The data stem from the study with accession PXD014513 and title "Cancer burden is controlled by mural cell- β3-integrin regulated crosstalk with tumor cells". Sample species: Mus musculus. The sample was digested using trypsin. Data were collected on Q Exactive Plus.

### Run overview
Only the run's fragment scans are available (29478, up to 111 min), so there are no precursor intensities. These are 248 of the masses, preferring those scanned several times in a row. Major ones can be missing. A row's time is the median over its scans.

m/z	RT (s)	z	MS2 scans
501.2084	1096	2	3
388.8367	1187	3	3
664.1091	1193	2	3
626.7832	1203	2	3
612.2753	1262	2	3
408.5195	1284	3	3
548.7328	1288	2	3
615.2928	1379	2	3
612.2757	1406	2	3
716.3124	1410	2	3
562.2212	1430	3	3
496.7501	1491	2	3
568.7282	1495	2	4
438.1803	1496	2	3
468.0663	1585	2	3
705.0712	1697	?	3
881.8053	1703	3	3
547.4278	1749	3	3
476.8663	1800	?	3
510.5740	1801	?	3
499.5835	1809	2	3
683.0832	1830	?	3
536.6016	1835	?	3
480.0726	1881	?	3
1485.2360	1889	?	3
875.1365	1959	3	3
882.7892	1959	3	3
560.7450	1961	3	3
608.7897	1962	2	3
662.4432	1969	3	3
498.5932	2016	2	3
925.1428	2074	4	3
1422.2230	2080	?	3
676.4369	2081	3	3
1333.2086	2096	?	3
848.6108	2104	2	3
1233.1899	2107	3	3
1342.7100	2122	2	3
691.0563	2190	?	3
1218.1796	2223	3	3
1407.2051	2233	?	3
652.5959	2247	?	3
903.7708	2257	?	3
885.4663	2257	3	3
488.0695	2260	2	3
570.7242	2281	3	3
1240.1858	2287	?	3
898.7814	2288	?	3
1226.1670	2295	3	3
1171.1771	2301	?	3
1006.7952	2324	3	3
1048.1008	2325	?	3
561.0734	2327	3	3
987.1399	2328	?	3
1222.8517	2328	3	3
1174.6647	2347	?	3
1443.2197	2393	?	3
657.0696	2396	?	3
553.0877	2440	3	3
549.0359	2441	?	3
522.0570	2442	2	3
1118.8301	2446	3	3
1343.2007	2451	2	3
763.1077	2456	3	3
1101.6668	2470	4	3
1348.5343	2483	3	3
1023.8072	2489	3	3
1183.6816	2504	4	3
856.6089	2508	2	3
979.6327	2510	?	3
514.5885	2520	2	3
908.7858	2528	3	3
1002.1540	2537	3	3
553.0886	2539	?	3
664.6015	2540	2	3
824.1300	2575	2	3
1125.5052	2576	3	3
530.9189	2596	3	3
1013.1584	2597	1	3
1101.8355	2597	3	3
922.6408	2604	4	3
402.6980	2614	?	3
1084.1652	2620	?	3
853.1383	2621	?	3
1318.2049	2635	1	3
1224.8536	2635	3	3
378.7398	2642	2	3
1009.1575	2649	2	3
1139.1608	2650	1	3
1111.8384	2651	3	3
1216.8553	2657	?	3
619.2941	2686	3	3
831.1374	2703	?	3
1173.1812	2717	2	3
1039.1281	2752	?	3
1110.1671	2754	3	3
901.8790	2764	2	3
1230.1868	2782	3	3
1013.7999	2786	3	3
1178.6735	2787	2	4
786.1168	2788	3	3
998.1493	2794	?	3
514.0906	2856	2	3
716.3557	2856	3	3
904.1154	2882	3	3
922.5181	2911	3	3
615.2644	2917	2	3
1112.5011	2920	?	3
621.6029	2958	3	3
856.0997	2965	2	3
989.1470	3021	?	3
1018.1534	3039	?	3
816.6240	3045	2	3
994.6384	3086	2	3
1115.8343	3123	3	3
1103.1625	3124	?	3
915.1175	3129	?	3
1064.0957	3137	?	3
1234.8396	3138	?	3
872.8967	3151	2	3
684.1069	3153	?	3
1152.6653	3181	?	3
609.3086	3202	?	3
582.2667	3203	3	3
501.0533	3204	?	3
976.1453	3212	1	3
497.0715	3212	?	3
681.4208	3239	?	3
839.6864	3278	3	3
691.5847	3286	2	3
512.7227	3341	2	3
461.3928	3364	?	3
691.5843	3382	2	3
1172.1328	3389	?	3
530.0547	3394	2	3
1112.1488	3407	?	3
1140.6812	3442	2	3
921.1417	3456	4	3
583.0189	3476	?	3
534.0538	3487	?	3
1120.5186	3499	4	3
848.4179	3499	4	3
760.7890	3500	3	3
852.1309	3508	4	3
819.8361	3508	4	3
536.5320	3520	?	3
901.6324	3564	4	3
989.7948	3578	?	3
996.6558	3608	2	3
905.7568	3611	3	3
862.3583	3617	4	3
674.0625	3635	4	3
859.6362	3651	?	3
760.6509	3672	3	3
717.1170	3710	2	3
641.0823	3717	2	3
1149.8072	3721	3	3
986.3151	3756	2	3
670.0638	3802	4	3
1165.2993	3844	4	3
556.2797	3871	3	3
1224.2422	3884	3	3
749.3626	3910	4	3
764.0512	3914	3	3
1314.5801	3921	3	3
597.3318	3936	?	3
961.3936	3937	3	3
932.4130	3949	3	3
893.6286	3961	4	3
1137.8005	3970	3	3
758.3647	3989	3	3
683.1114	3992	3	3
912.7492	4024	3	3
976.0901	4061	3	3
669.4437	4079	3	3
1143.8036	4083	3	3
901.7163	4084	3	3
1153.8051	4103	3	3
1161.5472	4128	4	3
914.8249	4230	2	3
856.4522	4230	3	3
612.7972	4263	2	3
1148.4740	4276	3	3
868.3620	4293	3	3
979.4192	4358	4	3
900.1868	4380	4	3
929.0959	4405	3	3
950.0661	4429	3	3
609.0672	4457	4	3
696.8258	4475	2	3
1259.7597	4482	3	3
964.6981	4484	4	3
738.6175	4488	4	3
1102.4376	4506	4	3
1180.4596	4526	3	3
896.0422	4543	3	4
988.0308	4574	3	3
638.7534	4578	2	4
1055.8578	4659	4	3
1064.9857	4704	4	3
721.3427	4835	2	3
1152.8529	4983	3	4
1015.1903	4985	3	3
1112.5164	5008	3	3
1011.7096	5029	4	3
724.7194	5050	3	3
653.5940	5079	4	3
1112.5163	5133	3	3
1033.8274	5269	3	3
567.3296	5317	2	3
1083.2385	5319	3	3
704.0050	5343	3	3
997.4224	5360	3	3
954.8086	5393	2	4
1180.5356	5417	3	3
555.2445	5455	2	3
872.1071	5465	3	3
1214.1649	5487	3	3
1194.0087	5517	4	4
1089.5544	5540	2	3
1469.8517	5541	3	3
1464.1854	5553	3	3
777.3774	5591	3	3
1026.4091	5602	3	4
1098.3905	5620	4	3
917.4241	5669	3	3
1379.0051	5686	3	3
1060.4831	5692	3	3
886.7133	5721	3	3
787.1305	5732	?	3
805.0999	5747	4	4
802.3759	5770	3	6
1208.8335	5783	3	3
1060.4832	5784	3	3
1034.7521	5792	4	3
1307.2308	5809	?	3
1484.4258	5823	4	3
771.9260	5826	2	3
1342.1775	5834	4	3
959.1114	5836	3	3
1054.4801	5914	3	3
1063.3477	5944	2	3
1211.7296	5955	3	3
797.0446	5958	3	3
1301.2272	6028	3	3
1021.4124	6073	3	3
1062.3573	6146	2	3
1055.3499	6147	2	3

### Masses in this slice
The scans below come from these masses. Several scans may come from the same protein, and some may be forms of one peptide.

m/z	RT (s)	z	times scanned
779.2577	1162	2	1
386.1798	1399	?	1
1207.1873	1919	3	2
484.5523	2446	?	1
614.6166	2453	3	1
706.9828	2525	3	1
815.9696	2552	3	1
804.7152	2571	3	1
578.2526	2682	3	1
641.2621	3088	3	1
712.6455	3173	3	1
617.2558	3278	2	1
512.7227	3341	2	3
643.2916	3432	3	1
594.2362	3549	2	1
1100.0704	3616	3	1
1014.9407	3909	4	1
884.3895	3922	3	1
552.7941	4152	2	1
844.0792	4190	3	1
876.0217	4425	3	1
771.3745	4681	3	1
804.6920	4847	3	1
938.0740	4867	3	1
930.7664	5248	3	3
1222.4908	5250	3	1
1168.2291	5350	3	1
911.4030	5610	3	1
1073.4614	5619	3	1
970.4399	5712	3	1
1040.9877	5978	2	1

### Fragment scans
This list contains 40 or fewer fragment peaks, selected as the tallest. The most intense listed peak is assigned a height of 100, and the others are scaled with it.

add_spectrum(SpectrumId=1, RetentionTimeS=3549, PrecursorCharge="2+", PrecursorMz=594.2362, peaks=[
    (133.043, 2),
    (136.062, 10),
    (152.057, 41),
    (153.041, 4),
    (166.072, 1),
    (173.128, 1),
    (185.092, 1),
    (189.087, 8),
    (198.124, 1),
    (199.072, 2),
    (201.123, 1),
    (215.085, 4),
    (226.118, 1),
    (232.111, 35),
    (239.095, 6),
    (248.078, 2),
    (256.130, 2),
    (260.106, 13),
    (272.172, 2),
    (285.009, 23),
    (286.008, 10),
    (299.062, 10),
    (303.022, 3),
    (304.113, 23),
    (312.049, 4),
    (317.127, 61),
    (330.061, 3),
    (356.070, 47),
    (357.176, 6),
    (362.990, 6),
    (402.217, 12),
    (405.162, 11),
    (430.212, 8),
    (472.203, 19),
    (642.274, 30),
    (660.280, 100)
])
Identified fragments: 260.106 [b2], 317.127 [b3], 430.212 [b4], 189.087 [y2-H2O], 304.113 [y3-H2O], 405.162 [y4-H2O], 660.280 [y7-H3PO4], 133.043 [a1], 232.111 [a2], 402.217 [a4]
ID: C[Carbamidomethyl]VGLPS[Phospho]ATDTS (very weak, 35%) / C[Carbamidomethyl]VGLPSATDTS[Phospho] (very weak, 25%) / C[Carbamidomethyl]VGLPSATDT[Phospho]S (very weak, 15%) / C[Carbamidomethyl]VGLPSAT[Phospho]DTS (very weak, 10%)
Source protein: Thioredoxin-related transmembrane protein 1 (Tmx1, Q8VBT0)

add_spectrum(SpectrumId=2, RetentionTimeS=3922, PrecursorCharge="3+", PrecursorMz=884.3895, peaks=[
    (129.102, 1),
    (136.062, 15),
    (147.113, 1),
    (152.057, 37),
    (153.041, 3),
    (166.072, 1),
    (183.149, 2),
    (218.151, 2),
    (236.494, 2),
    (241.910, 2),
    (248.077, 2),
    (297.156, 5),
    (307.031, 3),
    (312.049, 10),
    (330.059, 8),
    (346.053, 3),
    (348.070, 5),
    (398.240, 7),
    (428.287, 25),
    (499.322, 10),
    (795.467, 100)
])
Identified fragments: 147.113 [y1], 218.151 [y2], 428.287 [y4], 499.322 [y5], 795.467 [y8], 398.240 [y8^2], 129.102 [y1-H2O], 297.156 [internal-PAQ]
ID: LASEDAALVDDDEES[Phospho]DTPAQAPLAK (very weak, 25%) / LASEDAALVDDDEESDT[Phospho]PAQAPLAK (very weak, 20%) / LAS[Phospho]EDAALVDDDEESDTPAQAPLAK (very weak, 15%)
Source protein: Coiled-coil and C2 domain-containing protein 1B (Cc2d1b, Q8BRN9), if the peptide is right

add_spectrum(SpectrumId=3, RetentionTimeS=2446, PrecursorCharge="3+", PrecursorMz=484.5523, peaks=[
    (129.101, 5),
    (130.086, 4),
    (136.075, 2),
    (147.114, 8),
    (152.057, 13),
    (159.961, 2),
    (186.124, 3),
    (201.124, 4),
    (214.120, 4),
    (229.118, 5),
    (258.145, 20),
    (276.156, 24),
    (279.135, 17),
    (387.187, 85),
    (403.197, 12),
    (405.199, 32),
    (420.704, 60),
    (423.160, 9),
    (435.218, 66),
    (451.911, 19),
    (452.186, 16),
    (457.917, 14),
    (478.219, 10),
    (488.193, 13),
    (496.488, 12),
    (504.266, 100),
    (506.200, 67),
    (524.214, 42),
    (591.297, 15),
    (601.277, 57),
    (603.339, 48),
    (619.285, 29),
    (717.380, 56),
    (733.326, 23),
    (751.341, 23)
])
Identified fragments: 147.114 [y1], 276.156 [y2], 405.199 [y3], 504.266 [y4], 603.339 [y5], 717.380 [y6], 130.086 [y1-NH3], 258.145 [y2-H2O], 387.187 [y3-H2O], 423.160 [b4-H3PO4], 524.214 [b5-H3PO4], 751.341 [b7-H3PO4], 186.124 [internal-NV-CO], 201.124 [internal-VE-CO], 214.120 [internal-NV], 229.118 [internal-VE]
ID: S[Phospho]SHETLNVVEEK (weak, 55%) / SS[Phospho]HETLNVVEEK (very weak, 35%) / SSHET[Phospho]LNVVEEK (very weak, 5%)
Source protein: Band 4.1-like protein 2 (Epb41l2, O70318)

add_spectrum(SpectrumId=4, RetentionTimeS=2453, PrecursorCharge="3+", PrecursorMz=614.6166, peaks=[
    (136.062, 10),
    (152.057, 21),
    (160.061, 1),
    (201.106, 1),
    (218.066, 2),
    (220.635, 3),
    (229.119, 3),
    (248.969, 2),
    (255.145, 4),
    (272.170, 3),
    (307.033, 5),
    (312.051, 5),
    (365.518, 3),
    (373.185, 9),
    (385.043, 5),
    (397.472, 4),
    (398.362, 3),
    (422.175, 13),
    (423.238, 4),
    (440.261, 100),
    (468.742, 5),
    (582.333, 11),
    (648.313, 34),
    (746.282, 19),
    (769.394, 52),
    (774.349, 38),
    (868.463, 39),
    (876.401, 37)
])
Identified fragments: 272.170 [y2], 440.261 [y4], 220.635 [y4^2], 769.394 [y7], 868.463 [y8], 746.282 [b6], 422.175 [b7^2], 255.145 [y2-NH3], 423.238 [y4-NH3], 648.313 [b6-H3PO4], 373.185 [b7-H3PO4^2], 876.401 [b8-H3PO4]
ID: ALS[Phospho]HQEPMVNSQPAPR (strong, 90%)
Source protein: RAS protein activator like-3 (Rasal3, Q8C2K5)

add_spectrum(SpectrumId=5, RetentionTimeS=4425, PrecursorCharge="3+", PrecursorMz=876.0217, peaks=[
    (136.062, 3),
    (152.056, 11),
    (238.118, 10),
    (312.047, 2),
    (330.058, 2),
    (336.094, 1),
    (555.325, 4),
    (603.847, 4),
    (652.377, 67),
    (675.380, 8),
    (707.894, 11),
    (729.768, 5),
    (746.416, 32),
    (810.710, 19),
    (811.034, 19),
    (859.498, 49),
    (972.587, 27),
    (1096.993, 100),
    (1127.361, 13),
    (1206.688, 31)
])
Identified fragments: 675.380 [y6], 746.416 [y7], 859.498 [y8], 972.587 [y9], 555.325 [y10^2], 1206.688 [y11], 603.847 [y11^2], 652.377 [y12^2], 336.094 [b3], 707.894 [y13-H2O^2], 1096.993 [y20-H3PO4^2], 238.118 [b3-H3PO4]
ID: S[Phospho]PAGS[Phospho]EDC[Carbamidomethyl]DDEPPHLIALSSVNR (strong, 90%)
Source protein: Serine/threonine-protein kinase RIO2 (Riok2, Q9CQS5)

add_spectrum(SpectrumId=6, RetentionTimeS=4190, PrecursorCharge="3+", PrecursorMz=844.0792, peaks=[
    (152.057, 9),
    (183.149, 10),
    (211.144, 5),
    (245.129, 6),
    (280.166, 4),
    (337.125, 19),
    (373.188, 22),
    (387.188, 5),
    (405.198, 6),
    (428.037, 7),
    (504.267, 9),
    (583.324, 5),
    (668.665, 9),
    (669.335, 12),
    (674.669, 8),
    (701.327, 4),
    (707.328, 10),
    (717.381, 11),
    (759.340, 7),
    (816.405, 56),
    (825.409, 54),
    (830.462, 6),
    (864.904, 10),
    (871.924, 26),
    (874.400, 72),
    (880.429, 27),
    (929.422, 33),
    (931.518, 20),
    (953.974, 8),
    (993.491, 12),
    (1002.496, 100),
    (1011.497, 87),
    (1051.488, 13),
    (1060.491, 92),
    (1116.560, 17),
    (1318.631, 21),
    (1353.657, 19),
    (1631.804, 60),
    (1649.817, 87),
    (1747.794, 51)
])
Identified fragments: 405.198 [y3], 504.267 [y4], 717.381 [y6], 830.462 [y7], 931.518 [y8], 1747.794 [y15], 874.400 [y15^2], 1060.491 [y18^2], 387.188 [y3-H2O], 1353.657 [y12-H3PO4], 1649.817 [y15-H3PO4], 825.409 [y15-H3PO4^2], 929.422 [y16-H2O^2], 1011.497 [y18-H3PO4^2], 1051.488 [y18-H2O^2], 1116.560 [y20-H3PO4^2], 280.166 [b3-H2O], 183.149 [internal-PL-CO], 211.144 [internal-PL], 245.129 [internal-PF], 373.188 [internal-PFQ], 583.324 [internal-PLPFQ], 669.335 [internal-PFQPQA]
ID: VTPLPFQPQASS[Phospho]HETLNVVEEK (weak, 55%) / VTPLPFQPQAS[Phospho]SHETLNVVEEK (very weak, 30%)
Source protein: Band 4.1-like protein 2 (Epb41l2, O70318)

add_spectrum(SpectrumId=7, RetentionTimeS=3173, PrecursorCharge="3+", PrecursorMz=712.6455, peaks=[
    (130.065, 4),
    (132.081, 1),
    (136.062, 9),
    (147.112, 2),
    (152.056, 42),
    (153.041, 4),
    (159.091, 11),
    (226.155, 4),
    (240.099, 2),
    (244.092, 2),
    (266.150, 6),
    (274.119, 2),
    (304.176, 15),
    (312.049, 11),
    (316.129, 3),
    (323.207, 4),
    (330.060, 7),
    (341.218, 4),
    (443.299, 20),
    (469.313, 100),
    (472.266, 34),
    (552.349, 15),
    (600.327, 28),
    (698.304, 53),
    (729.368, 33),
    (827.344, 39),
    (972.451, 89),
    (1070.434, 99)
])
Identified fragments: 147.112 [y1], 469.313 [y4], 304.176 [b2], 698.304 [b5], 827.344 [b6], 1070.434 [b8], 552.349 [y5-H3PO4], 472.266 [b4-H3PO4], 600.327 [b5-H3PO4], 729.368 [b6-H3PO4], 972.451 [b8-H3PO4], 226.155 [internal-PK], 244.092 [internal-QD], 316.129 [internal-WE], 323.207 [internal-PPK], 159.091 [Imm-W]
ID: RFS[Phospho]VQEQDWETT[Phospho]PPKK (strong, 95%)
Source protein: Ribosomal RNA small subunit methyltransferase NEP1 (Emg1, O35130)

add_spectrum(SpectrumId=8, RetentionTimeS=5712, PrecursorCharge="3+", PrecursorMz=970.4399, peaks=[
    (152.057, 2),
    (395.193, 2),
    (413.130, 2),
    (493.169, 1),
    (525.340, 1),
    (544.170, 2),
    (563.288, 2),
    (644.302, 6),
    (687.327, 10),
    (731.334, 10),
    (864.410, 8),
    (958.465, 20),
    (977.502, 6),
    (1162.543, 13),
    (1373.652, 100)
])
Identified fragments: 644.302 [y6], 731.334 [y7], 958.465 [y10], 1162.543 [y12], 1373.652 [y14], 687.327 [y14^2], 493.169 [b4], 395.193 [b4-H3PO4], 864.410 [b9-H3PO4], 977.502 [b10-H3PO4]
ID: S[Phospho]PLDPDSGLLSC[Carbamidomethyl]TLPNGFGGLSGPEGER (strong, 90%)
Source protein: Sentrin-specific protease 3 (Senp3, Q9EP97)

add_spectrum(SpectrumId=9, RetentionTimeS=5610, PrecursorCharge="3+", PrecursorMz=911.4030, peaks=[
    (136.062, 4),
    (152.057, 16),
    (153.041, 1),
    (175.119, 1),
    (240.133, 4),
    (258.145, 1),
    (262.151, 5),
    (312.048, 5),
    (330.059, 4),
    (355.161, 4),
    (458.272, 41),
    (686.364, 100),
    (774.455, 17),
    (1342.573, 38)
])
Identified fragments: 175.119 [y1], 262.151 [y2], 458.272 [y4], 686.364 [y6], 258.145 [b3], 1342.573 [y12-H3PO4], 240.133 [b3-H2O]
ID: ASVLQMDSSIFLDDDS[Phospho]NQPMPVSR (strong, 85%)
Source protein: UPF0688 protein C1orf174 homolog (Q80WR5)

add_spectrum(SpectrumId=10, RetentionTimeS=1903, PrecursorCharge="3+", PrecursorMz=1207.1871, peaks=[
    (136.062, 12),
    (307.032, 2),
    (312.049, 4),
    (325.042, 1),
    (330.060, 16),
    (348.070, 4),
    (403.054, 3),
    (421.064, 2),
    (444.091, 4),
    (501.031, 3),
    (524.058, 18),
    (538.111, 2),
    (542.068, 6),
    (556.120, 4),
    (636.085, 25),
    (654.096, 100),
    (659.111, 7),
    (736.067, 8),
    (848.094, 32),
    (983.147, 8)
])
Identified fragments: nothing assigned
ID: no peptide assigned

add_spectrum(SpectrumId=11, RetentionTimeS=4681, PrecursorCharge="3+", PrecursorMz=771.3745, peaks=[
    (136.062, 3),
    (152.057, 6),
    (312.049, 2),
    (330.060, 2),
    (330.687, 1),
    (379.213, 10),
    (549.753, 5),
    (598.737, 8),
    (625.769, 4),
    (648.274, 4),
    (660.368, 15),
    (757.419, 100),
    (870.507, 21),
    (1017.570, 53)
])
Identified fragments: 660.368 [y6], 330.687 [y6^2], 757.419 [y7], 379.213 [y7^2], 870.507 [y8], 1017.570 [y9], 598.737 [b10^2], 648.274 [b11^2], 549.753 [b10-H3PO4^2]
ID: S[Phospho]QSFSHSIQNVFLPPSSITR (very weak, 30%) / SQS[Phospho]FSHSIQNVFLPPSSITR (very weak, 25%) / SQSFSHS[Phospho]IQNVFLPPSSITR (very weak, 20%) / SQSFS[Phospho]HSIQNVFLPPSSITR (very weak, 15%)
Source protein: Serine-rich coiled-coil domain-containing protein 2 (Ccser2, Q3UHI0)

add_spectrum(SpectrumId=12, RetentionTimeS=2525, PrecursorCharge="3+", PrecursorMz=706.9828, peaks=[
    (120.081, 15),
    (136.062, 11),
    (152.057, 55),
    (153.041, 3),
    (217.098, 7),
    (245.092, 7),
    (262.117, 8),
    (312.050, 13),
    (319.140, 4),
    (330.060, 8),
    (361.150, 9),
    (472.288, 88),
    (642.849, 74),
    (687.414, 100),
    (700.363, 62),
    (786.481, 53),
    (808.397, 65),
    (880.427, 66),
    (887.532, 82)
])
Identified fragments: 472.288 [y4], 687.414 [y6], 786.481 [y7], 887.532 [y8], 262.117 [b2], 319.140 [b3], 642.849 [y12-H3PO4^2], 700.363 [y13-H3PO4^2], 808.397 [y15-H3PO4^2], 880.427 [y17-H3PO4^2], 245.092 [b2-NH3], 120.081 [Imm-F]
ID: FNGSSEDAS[Phospho]QETVSKPSLR (very strong, 98%)
Source protein: DNA replication licensing factor MCM6 (Mcm6, P97311)

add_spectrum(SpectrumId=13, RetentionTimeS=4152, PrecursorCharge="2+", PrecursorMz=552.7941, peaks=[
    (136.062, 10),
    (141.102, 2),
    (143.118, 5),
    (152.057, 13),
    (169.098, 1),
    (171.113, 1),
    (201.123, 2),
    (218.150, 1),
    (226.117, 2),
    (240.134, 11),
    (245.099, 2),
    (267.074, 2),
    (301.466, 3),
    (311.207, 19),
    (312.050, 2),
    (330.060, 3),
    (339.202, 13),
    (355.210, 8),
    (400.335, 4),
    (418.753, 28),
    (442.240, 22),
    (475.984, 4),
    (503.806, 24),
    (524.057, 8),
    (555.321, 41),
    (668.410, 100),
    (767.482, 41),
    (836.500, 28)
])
Identified fragments: 218.150 [y2], 355.210 [y3], 442.240 [y4], 555.321 [y5], 668.410 [y6], 767.482 [y7], 171.113 [b2], 201.123 [y2-NH3], 836.500 [y8-H3PO4], 418.753 [y8-H3PO4^2], 240.134 [b3-H3PO4], 339.202 [b4-H3PO4], 143.118 [a2], 503.806 [precursor-H3PO4^2], 267.074 [internal-S[Phospho]V]
ID: GLS[Phospho]VLLSHAK (very strong, 99%)
Source protein: Transmembrane glycoprotein NMB (Gpnmb, Q99P91)

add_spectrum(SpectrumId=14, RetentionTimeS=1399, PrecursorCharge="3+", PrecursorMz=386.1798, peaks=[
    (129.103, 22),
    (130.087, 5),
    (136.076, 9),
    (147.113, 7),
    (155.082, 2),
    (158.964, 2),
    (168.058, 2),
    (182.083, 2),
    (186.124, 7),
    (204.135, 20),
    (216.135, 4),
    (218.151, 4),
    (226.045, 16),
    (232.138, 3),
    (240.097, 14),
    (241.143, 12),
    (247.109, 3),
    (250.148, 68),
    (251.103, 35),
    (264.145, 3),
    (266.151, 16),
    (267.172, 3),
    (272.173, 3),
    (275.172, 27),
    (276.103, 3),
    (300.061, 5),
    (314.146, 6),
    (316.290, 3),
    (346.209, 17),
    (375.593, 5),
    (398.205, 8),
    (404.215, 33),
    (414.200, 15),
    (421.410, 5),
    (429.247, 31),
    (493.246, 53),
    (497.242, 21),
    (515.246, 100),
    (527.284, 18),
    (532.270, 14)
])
Identified fragments: 147.113 [y1], 204.135 [y2], 275.172 [y3], 404.215 [y4], 532.270 [y5], 216.135 [b2], 129.103 [y1-H2O], 130.087 [y1-NH3], 186.124 [y2-H2O], 515.246 [y5-NH3], 414.200 [b4-H3PO4], 527.284 [b5-H3PO4], 264.145 [b5-H3PO4^2]
ID: SKES[Phospho]LQEAGK (strong, 95%)
Source protein: Monocarboxylate transporter 1 (Slc16a1, P53986)

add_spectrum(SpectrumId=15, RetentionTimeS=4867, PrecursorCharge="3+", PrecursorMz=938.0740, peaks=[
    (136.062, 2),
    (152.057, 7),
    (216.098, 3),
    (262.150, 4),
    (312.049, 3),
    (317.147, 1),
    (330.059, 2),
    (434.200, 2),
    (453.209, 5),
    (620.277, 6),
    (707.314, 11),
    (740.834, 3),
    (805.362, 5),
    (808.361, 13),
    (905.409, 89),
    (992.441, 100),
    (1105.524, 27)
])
Identified fragments: 262.150 [y2], 434.200 [y4], 620.277 [y5], 707.314 [y6], 808.361 [y7], 905.409 [y8], 453.209 [y8^2], 992.441 [y9], 1105.524 [y10], 216.098 [b2], 317.147 [b3], 740.834 [b13-H3PO4^2], 805.362 [b14-H3PO4^2]
ID: SQTPQLHFLDT[Phospho]DDEISPTSWGDSR (weak, 60%) / SQT[Phospho]PQLHFLDTDDEISPTSWGDSR (very weak, 25%)
Source protein: Telomerase-binding protein EST1A (Smg6, P61406)

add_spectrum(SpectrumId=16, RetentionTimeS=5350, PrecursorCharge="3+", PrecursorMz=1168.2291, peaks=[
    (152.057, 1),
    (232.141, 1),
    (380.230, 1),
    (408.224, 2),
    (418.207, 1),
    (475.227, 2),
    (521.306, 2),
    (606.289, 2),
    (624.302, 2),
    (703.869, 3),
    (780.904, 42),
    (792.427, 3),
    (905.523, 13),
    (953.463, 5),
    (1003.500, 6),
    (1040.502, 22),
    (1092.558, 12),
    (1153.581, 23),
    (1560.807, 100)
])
Identified fragments: 232.141 [y2], 475.227 [y4], 953.463 [y8], 1040.502 [y9], 1153.581 [y10], 703.869 [y13^2], 1560.807 [y15], 780.904 [y15^2], 1092.558 [y22^2], 792.427 [b9-H2O], 408.224 [internal-PGPGV], 521.306 [internal-PGPGVI]
ID: SLDGAPIGVVDQS[Phospho]PPGEGSVPGPGVISYTTIQDGR (weak, 40%) / S[Phospho]LDGAPIGVVDQSPPGEGSVPGPGVISYTTIQDGR (very weak, 15%)
Source protein: Band 4.1-like protein 2 (Epb41l2, O70318), if the peptide is right

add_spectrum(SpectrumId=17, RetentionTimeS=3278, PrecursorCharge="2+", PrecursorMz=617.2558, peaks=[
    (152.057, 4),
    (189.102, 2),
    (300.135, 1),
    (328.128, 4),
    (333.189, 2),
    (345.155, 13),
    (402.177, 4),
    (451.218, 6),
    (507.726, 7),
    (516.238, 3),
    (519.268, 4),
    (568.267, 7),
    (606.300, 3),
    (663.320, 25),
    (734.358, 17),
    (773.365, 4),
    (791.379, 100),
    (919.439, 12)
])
Identified fragments: 333.189 [y3], 519.268 [y4], 606.300 [y5], 663.320 [y6], 734.358 [y7], 791.379 [y8], 919.439 [y9], 773.365 [y8-H2O], 451.218 [y9-H2O^2], 345.155 [b3-H3PO4], 402.177 [b4-H3PO4], 568.267 [precursor-H3PO4^2]
ID: S[Phospho]FQGAGSWASR (very strong, 99%)
Source protein: RAS protein activator like-3 (Rasal3, Q8C2K5)

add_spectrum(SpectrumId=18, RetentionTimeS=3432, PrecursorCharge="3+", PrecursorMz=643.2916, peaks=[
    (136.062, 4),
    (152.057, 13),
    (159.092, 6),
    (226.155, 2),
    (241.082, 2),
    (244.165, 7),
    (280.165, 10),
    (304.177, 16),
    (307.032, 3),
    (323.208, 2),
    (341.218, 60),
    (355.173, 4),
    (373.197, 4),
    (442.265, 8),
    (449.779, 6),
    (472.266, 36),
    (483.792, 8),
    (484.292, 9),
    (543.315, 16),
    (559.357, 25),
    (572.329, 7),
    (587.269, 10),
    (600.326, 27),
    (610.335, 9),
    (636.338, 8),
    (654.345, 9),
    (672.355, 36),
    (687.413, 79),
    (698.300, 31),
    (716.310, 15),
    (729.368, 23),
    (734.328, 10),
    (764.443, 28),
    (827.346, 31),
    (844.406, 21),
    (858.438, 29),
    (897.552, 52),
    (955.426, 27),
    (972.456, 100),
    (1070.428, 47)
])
Compared with scan 7, the neutral mass is about 208.06 Da lighter. Shared peaks include that scan's b2, b5, b6 and b8.
Identified fragments: 244.165 [y2], 341.218 [y3], 442.265 [y4], 543.315 [y5], 672.355 [y6], 858.438 [y7], 304.177 [b2], 698.300 [b5], 827.346 [b6], 1070.428 [b8], 226.155 [y2-H2O], 323.208 [y3-H2O], 654.345 [y6-H2O], 373.197 [b3-H3PO4], 472.266 [b4-H3PO4], 600.326 [b5-H3PO4], 729.368 [b6-H3PO4], 972.456 [b8-H3PO4], 159.092 [Imm-W]
ID: RFS[Phospho]VQEQDWETTPPK (very strong, 99%)
Source protein: Ribosomal RNA small subunit methyltransferase NEP1 (Emg1, O35130)

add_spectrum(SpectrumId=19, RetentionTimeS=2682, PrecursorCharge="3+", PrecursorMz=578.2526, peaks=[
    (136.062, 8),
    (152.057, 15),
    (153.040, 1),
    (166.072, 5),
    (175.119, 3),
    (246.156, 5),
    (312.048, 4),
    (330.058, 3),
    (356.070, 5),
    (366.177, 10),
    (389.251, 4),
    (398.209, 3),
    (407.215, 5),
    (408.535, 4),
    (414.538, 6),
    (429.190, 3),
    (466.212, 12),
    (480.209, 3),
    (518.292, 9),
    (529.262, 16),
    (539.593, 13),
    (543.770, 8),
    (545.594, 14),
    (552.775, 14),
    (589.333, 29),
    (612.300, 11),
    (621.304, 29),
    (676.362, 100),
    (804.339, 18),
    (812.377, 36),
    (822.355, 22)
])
Identified fragments: 175.119 [y1], 389.251 [y3], 518.292 [y4], 589.333 [y5], 676.362 [y6], 407.215 [y7^2], 398.209 [y7-H2O^2], 543.770 [y10-H3PO4^2], 612.300 [y11-H3PO4^2], 822.355 [b8-H3PO4], 480.209 [b9-H3PO4^2], 545.594 [precursor-H3PO4^3]
ID: [Gln->pyro-Glu]-QNSVHGS[Phospho]FHSAETLR (weak, 60%) / [Gln->pyro-Glu]-QNS[Phospho]VHGSFHSAETLR (very weak, 35%)
Source protein: BMP-2-inducible protein kinase (Bmp2k, Q91Z96)

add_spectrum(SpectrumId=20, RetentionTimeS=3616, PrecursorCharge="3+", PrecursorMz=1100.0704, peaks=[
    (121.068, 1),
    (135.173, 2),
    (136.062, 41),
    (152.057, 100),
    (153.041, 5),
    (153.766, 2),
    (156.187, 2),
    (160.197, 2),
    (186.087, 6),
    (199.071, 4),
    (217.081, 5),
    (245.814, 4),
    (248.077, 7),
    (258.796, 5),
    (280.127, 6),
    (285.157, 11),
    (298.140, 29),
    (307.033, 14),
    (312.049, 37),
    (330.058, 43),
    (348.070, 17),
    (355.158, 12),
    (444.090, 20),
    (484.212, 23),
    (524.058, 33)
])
Identified fragments: nothing assigned
ID: not identified

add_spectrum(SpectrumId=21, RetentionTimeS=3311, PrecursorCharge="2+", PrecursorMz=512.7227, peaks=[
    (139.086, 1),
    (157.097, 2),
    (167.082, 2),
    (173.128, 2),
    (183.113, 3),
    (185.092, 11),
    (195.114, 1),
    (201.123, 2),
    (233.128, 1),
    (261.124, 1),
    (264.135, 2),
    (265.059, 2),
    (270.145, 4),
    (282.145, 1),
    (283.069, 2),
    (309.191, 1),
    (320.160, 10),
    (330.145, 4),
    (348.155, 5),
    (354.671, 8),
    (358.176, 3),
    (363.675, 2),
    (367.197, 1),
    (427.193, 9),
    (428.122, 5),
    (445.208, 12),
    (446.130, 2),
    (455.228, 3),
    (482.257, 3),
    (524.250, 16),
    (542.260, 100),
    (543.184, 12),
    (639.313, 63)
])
Identified fragments: 283.069 [y2], 446.130 [y3], 543.184 [y4], 201.123 [b2], 482.257 [b5], 185.092 [y2-H3PO4], 265.059 [y2-H2O], 348.155 [y3-H3PO4], 428.122 [y3-H2O], 445.208 [y4-H3PO4], 542.260 [y5-H3PO4], 639.313 [y6-H3PO4], 183.113 [b2-H2O], 270.145 [b3-H2O], 367.197 [b4-H2O], 173.128 [a2], 195.114 [internal-PP], 233.128 [internal-PY-CO], 261.124 [internal-PY], 264.135 [internal-SPP-H2O], 282.145 [internal-SPP], 358.176 [internal-PPY], 455.228 [internal-PPPY]
ID: LSSPPPYS[Phospho]P (very strong, 98%)
Source protein: Melan-A (Mlana, Q2TA50)

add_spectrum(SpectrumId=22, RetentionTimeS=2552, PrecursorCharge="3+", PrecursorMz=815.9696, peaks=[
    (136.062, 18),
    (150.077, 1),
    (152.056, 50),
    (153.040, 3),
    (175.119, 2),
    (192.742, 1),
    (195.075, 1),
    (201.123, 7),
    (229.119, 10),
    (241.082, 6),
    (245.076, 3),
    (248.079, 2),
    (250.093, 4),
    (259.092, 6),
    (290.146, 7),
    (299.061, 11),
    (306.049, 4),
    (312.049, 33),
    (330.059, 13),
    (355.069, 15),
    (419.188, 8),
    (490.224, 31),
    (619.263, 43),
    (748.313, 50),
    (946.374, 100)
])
Identified fragments: 175.119 [y1], 290.146 [y2], 419.188 [y3], 490.224 [y4], 619.263 [y5], 748.313 [y6], 229.119 [b2], 946.374 [y8-H3PO4], 201.123 [a2], 241.082 [internal-EE-H2O], 245.076 [internal-DE], 259.092 [internal-EE]
ID: VEEEQEADEEDVS[Phospho]EEEAEDR (strong, 90%)
Source protein: Thioredoxin-related transmembrane protein 1 (Tmx1, Q8VBT0)

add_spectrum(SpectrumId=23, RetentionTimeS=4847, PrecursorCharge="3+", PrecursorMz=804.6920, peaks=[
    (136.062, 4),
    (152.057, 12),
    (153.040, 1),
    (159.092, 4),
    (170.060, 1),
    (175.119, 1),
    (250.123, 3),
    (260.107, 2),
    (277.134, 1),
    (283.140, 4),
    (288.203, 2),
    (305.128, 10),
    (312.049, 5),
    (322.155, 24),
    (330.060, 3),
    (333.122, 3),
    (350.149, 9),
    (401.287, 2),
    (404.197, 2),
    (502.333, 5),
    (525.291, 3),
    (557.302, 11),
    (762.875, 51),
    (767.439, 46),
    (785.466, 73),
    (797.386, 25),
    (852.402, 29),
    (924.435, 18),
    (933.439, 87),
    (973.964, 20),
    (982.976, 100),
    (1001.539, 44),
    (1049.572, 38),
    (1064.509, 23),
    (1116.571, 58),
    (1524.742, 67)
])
Identified fragments: 175.119 [y1], 288.203 [y2], 401.287 [y3], 502.333 [y4], 785.466 [y6], 1001.539 [y8], 1116.571 [y9], 1524.742 [y13], 762.875 [y13^2], 350.149 [b2], 797.386 [y14-H3PO4^2], 933.439 [y17-H3PO4^2], 982.976 [y18-H3PO4^2], 1064.509 [y19-H3PO4^2], 322.155 [a2], 159.092 [Imm-W]
ID: WYVGSQS[Phospho]PSSHDSEPWTILR (strong, 95%)
Source protein: Calmodulin-regulated spectrin-associated protein 1 (Camsap1, A2AHC3)

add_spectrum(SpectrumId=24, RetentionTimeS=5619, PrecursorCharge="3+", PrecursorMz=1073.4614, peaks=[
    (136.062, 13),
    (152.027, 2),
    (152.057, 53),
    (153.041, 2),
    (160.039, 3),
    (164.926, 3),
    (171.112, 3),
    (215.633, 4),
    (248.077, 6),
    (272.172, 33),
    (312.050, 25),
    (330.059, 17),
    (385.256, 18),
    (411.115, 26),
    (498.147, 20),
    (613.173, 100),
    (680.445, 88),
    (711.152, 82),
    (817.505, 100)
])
Identified fragments: 272.172 [y2], 385.256 [y3], 680.445 [y6], 817.505 [y7], 711.152 [b6], 411.115 [b4-H3PO4], 498.147 [b5-H3PO4], 613.173 [b6-H3PO4], 171.112 [internal-IG]
ID: [Gln->pyro-Glu]-QDS[Phospho]DSDVVDVEDTEQDFIGEDHPVVIPR (moderate, 70%) / [Gln->pyro-Glu]-QDSDS[Phospho]DVVDVEDTEQDFIGEDHPVVIPR (very weak, 15%)
Source protein: Calmodulin-regulated spectrin-associated protein 1 (Camsap1, A2AHC3)

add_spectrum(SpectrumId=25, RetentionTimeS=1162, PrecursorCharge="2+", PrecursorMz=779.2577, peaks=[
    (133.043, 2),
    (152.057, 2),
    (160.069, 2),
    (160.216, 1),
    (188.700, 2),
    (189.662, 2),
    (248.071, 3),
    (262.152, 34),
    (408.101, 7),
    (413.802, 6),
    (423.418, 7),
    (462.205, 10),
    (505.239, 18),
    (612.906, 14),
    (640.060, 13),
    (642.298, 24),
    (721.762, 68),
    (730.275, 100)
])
Identified fragments: 262.152 [y2], 505.239 [y4], 642.298 [y5], 248.071 [b2], 408.101 [b3], 462.205 [y8-H3PO4^2], 133.043 [a1], 730.275 [precursor-H3PO4^2]
ID: C[Carbamidomethyl]SC[Carbamidomethyl]ES[Phospho]PDHQDSR (very strong, 99%)
Source protein: Melan-A (Mlana, Q2TA50)

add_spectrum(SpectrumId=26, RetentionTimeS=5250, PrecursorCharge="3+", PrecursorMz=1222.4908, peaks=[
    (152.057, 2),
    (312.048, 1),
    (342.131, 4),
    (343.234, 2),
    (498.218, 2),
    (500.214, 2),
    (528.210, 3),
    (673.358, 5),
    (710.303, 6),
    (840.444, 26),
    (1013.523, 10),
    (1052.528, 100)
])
Identified fragments: 343.234 [y3], 840.444 [y8], 1052.528 [y10], 342.131 [internal-PED], 498.218 [internal-PVDAD], 528.210 [internal-PEDW]
ID: TDPAC[Carbamidomethyl]LETGQDS[Phospho]EDDSGEPEDWVPDPVDADPVK (very weak, 20%) / TDPAC[Carbamidomethyl]LETGQDSEDDS[Phospho]GEPEDWVPDPVDADPVK (very weak, 20%) / T[Phospho]DPAC[Carbamidomethyl]LETGQDSEDDSGEPEDWVPDPVDADPVK (very weak, 10%) / TDPAC[Carbamidomethyl]LET[Phospho]GQDSEDDSGEPEDWVPDPVDADPVK (very weak, 10%)
Source protein: Anaphase-promoting complex subunit 2 (Anapc2, Q8BZQ7), if the peptide is right

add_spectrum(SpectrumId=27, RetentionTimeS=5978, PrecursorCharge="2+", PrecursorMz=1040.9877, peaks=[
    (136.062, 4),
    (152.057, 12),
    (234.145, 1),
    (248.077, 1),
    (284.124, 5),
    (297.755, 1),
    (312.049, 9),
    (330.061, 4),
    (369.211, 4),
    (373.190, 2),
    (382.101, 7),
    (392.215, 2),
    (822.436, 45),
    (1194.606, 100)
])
Identified fragments: 234.145 [y2], 392.215 [y4], 822.436 [y8], 1194.606 [y11], 382.101 [b3], 284.124 [b3-H3PO4]
ID: S[Phospho]VDIFGSTPFQPFSVSASK (strong, 85%)
Source protein: BMP-2-inducible protein kinase (Bmp2k, Q91Z96)

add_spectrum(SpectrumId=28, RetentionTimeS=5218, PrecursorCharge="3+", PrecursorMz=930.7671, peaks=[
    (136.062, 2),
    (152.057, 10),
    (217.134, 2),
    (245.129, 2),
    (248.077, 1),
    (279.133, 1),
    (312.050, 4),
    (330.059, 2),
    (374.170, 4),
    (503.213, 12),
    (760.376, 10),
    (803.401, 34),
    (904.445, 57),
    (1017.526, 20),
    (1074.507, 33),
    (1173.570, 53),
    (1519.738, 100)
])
Identified fragments: 803.401 [y7], 904.445 [y8], 1017.526 [y9], 1519.738 [y13], 760.376 [y13^2], 248.077 [b4-NH3^2], 1074.507 [b10-H3PO4], 1173.570 [b11-H3PO4], 217.134 [internal-PF-CO], 245.129 [internal-PF], 374.170 [internal-PFE], 503.213 [internal-PFEE]
ID: S[Phospho]ESKEDVFGLVPFEEITGSQQQQK (very weak, 35%) / SES[Phospho]KEDVFGLVPFEEITGSQQQQK (very weak, 20%)
Source protein: BMP-2-inducible protein kinase (Bmp2k, Q91Z96), if the peptide is right

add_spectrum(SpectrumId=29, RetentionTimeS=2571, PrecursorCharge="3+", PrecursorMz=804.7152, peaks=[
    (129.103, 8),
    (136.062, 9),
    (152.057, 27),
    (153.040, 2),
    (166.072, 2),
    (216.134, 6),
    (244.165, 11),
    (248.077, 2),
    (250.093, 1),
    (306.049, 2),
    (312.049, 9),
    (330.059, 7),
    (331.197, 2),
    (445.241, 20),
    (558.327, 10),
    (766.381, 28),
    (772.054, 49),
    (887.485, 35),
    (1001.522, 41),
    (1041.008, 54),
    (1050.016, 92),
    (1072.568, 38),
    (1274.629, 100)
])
Identified fragments: 244.165 [y2], 331.197 [y3], 445.241 [y5], 558.327 [y6], 887.485 [y9], 1001.522 [y10], 1072.568 [y11], 1274.629 [y13], 216.134 [b2], 129.103 [y1-H2O], 1050.016 [y21-H3PO4^2], 248.077 [b4-NH3^2], 772.054 [precursor-H3PO4^3]
ID: SKES[Phospho]LQEAGKSDANTDLIGGSPK (moderate, 70%) / SKESLQEAGKS[Phospho]DANTDLIGGSPK (very weak, 20%)
Source protein: Monocarboxylate transporter 1 (Slc16a1, P53986)

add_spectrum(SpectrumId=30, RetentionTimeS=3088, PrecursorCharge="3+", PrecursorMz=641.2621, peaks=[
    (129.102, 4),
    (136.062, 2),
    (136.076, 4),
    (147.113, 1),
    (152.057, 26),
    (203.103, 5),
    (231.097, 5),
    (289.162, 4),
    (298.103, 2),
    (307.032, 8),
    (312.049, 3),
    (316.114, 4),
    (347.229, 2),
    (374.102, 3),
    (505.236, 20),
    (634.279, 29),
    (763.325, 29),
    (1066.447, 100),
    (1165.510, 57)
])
Identified fragments: 289.162 [y2], 505.236 [y4], 634.279 [y5], 763.325 [y6], 231.097 [b2], 1066.447 [y9-H3PO4], 1165.510 [y10-H3PO4], 203.103 [a2], 298.103 [internal-EEG-H2O], 316.114 [internal-EEG], 136.076 [Imm-Y]
ID: TEEGEIVYS[Phospho]AEESENR (strong, 90%)
Source protein: Heterogeneous nuclear ribonucleoprotein L-like (Hnrnpll, Q921F4)

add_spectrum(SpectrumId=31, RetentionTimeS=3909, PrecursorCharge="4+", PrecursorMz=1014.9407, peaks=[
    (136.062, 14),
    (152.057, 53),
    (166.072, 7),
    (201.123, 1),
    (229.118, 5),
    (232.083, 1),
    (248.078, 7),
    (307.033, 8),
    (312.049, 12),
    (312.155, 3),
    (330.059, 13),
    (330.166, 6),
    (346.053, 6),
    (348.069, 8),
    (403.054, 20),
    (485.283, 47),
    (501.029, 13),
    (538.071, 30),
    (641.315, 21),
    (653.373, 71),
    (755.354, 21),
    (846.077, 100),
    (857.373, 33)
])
Identified fragments: 485.283 [y4], 653.373 [y6], 229.118 [b2], 330.166 [b3], 641.315 [b6], 755.354 [b7], 312.155 [b3-H2O], 201.123 [a2]
ID: VETPDVNLDQEEEIQMETDEGQGGVNGHADS[Phospho]PAPVNR (weak, 55%)
Source protein: DNA replication licensing factor MCM6 (Mcm6, P97311), if the peptide is right

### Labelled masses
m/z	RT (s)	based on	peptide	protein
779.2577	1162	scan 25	C[Carbamidomethyl]SC[Carbamidomethyl]ES[Phospho]PDHQDSR	Mlana
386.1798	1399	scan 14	SKES[Phospho]LQEAGK	Slc16a1
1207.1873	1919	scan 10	not assigned	-
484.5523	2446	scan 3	S[Phospho]SHETLNVVEEK (site uncertain)	Epb41l2
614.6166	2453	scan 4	ALS[Phospho]HQEPMVNSQPAPR	Rasal3
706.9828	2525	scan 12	FNGSSEDAS[Phospho]QETVSKPSLR	Mcm6
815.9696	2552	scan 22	VEEEQEADEEDVS[Phospho]EEEAEDR	Tmx1
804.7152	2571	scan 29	SKES[Phospho]LQEAGKSDANTDLIGGSPK (site uncertain)	Slc16a1
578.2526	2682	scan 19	[Gln->pyro-Glu]-QNSVHGS[Phospho]FHSAETLR (site uncertain)	Bmp2k
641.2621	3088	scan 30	TEEGEIVYS[Phospho]AEESENR	Hnrnpll
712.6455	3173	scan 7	RFS[Phospho]VQEQDWETT[Phospho]PPKK	Emg1
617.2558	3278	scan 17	S[Phospho]FQGAGSWASR	Rasal3
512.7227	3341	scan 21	LSSPPPYS[Phospho]P	Mlana
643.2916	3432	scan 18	RFS[Phospho]VQEQDWETTPPK	Emg1
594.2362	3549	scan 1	C[Carbamidomethyl]VGLPS[Phospho]ATDTS (site uncertain)	Tmx1
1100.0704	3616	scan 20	not assigned	-
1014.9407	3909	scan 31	VETPDVNLDQEEEIQMETDEGQGGVNGHADS[Phospho]PAPVNR (uncertain)	Mcm6, if the peptide is right
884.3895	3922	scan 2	LASEDAALVDDDEES[Phospho]DTPAQAPLAK (only a guess)	Cc2d1b, if the peptide is right
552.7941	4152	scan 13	GLS[Phospho]VLLSHAK	Gpnmb
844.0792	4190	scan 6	VTPLPFQPQASS[Phospho]HETLNVVEEK (site uncertain)	Epb41l2
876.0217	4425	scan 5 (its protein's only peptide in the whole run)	S[Phospho]PAGS[Phospho]EDC[Carbamidomethyl]DDEPPHLIALSSVNR	Riok2 (rests on one peptide)
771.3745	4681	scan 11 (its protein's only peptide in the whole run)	S[Phospho]QSFSHSIQNVFLPPSSITR (site uncertain)	Ccser2 (rests on one peptide)
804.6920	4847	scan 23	WYVGSQS[Phospho]PSSHDSEPWTILR	Camsap1
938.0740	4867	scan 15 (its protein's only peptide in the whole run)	SQTPQLHFLDT[Phospho]DDEISPTSWGDSR (site uncertain)	Smg6 (rests on one peptide)
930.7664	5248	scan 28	S[Phospho]ESKEDVFGLVPFEEITGSQQQQK (only a guess)	Bmp2k, if the peptide is right
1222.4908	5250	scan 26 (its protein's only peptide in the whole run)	TDPAC[Carbamidomethyl]LETGQDS[Phospho]EDDSGEPEDWVPDPVDADPVK (only a guess)	Anapc2, if the peptide is right (rests on one peptide)
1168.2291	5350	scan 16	SLDGAPIGVVDQS[Phospho]PPGEGSVPGPGVISYTTIQDGR (only a guess)	Epb41l2, if the peptide is right
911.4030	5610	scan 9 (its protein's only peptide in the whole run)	ASVLQMDSSIFLDDDS[Phospho]NQPMPVSR	UPF0688 protein C1orf174 homolog (Q80WR5) (rests on one peptide)
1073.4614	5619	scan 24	[Gln->pyro-Glu]-QDS[Phospho]DSDVVDVEDTEQDFIGEDHPVVIPR (site uncertain)	Camsap1
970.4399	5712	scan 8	S[Phospho]PLDPDSGLLSC[Carbamidomethyl]TLPNGFGGLSGPEGER	Senp3
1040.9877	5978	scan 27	S[Phospho]VDIFGSTPFQPFSVSASK	Bmp2k

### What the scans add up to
- Scans 1 and 22: 2 peptides of Thioredoxin-related transmembrane protein 1 (Tmx1, Q8VBT0). These scans cover residues 233-252 and 268-278 of its 278 residues.
- Scans 3 and 6: 2 peptides of Band 4.1-like protein 2 (Epb41l2, O70318). These scans cover residues 655-676 of its 988 residues. Scan 16 may belong here too.
- Scans 4 and 17: 2 peptides of RAS protein activator like-3 (Rasal3, Q8C2K5). These scans cover residues 72-87 and 816-826 of its 1041 residues.
- Scans 7 and 18: 2 peptides of Ribosomal RNA small subunit methyltransferase NEP1 (Emg1, O35130). These scans cover residues 14-29 of its 244 residues.
- Scans 14 and 29: 2 peptides of Monocarboxylate transporter 1 (Slc16a1, P53986). These scans cover residues 210-232 of its 493 residues.
- Scans 19 and 27: 2 peptides of BMP-2-inducible protein kinase (Bmp2k, Q91Z96). These scans cover residues 908-926 and 1085-1099 of its 1138 residues. Scan 28 may belong here too.
- Scans 21 and 25: 2 peptides of Melan-A (Mlana, Q2TA50). These scans cover residues 72-83 and 105-113 of its 113 residues.
- Scans 23 and 24: 2 peptides of Calmodulin-regulated spectrin-associated protein 1 (Camsap1, A2AHC3). These scans cover residues 712-759 of its 1581 residues.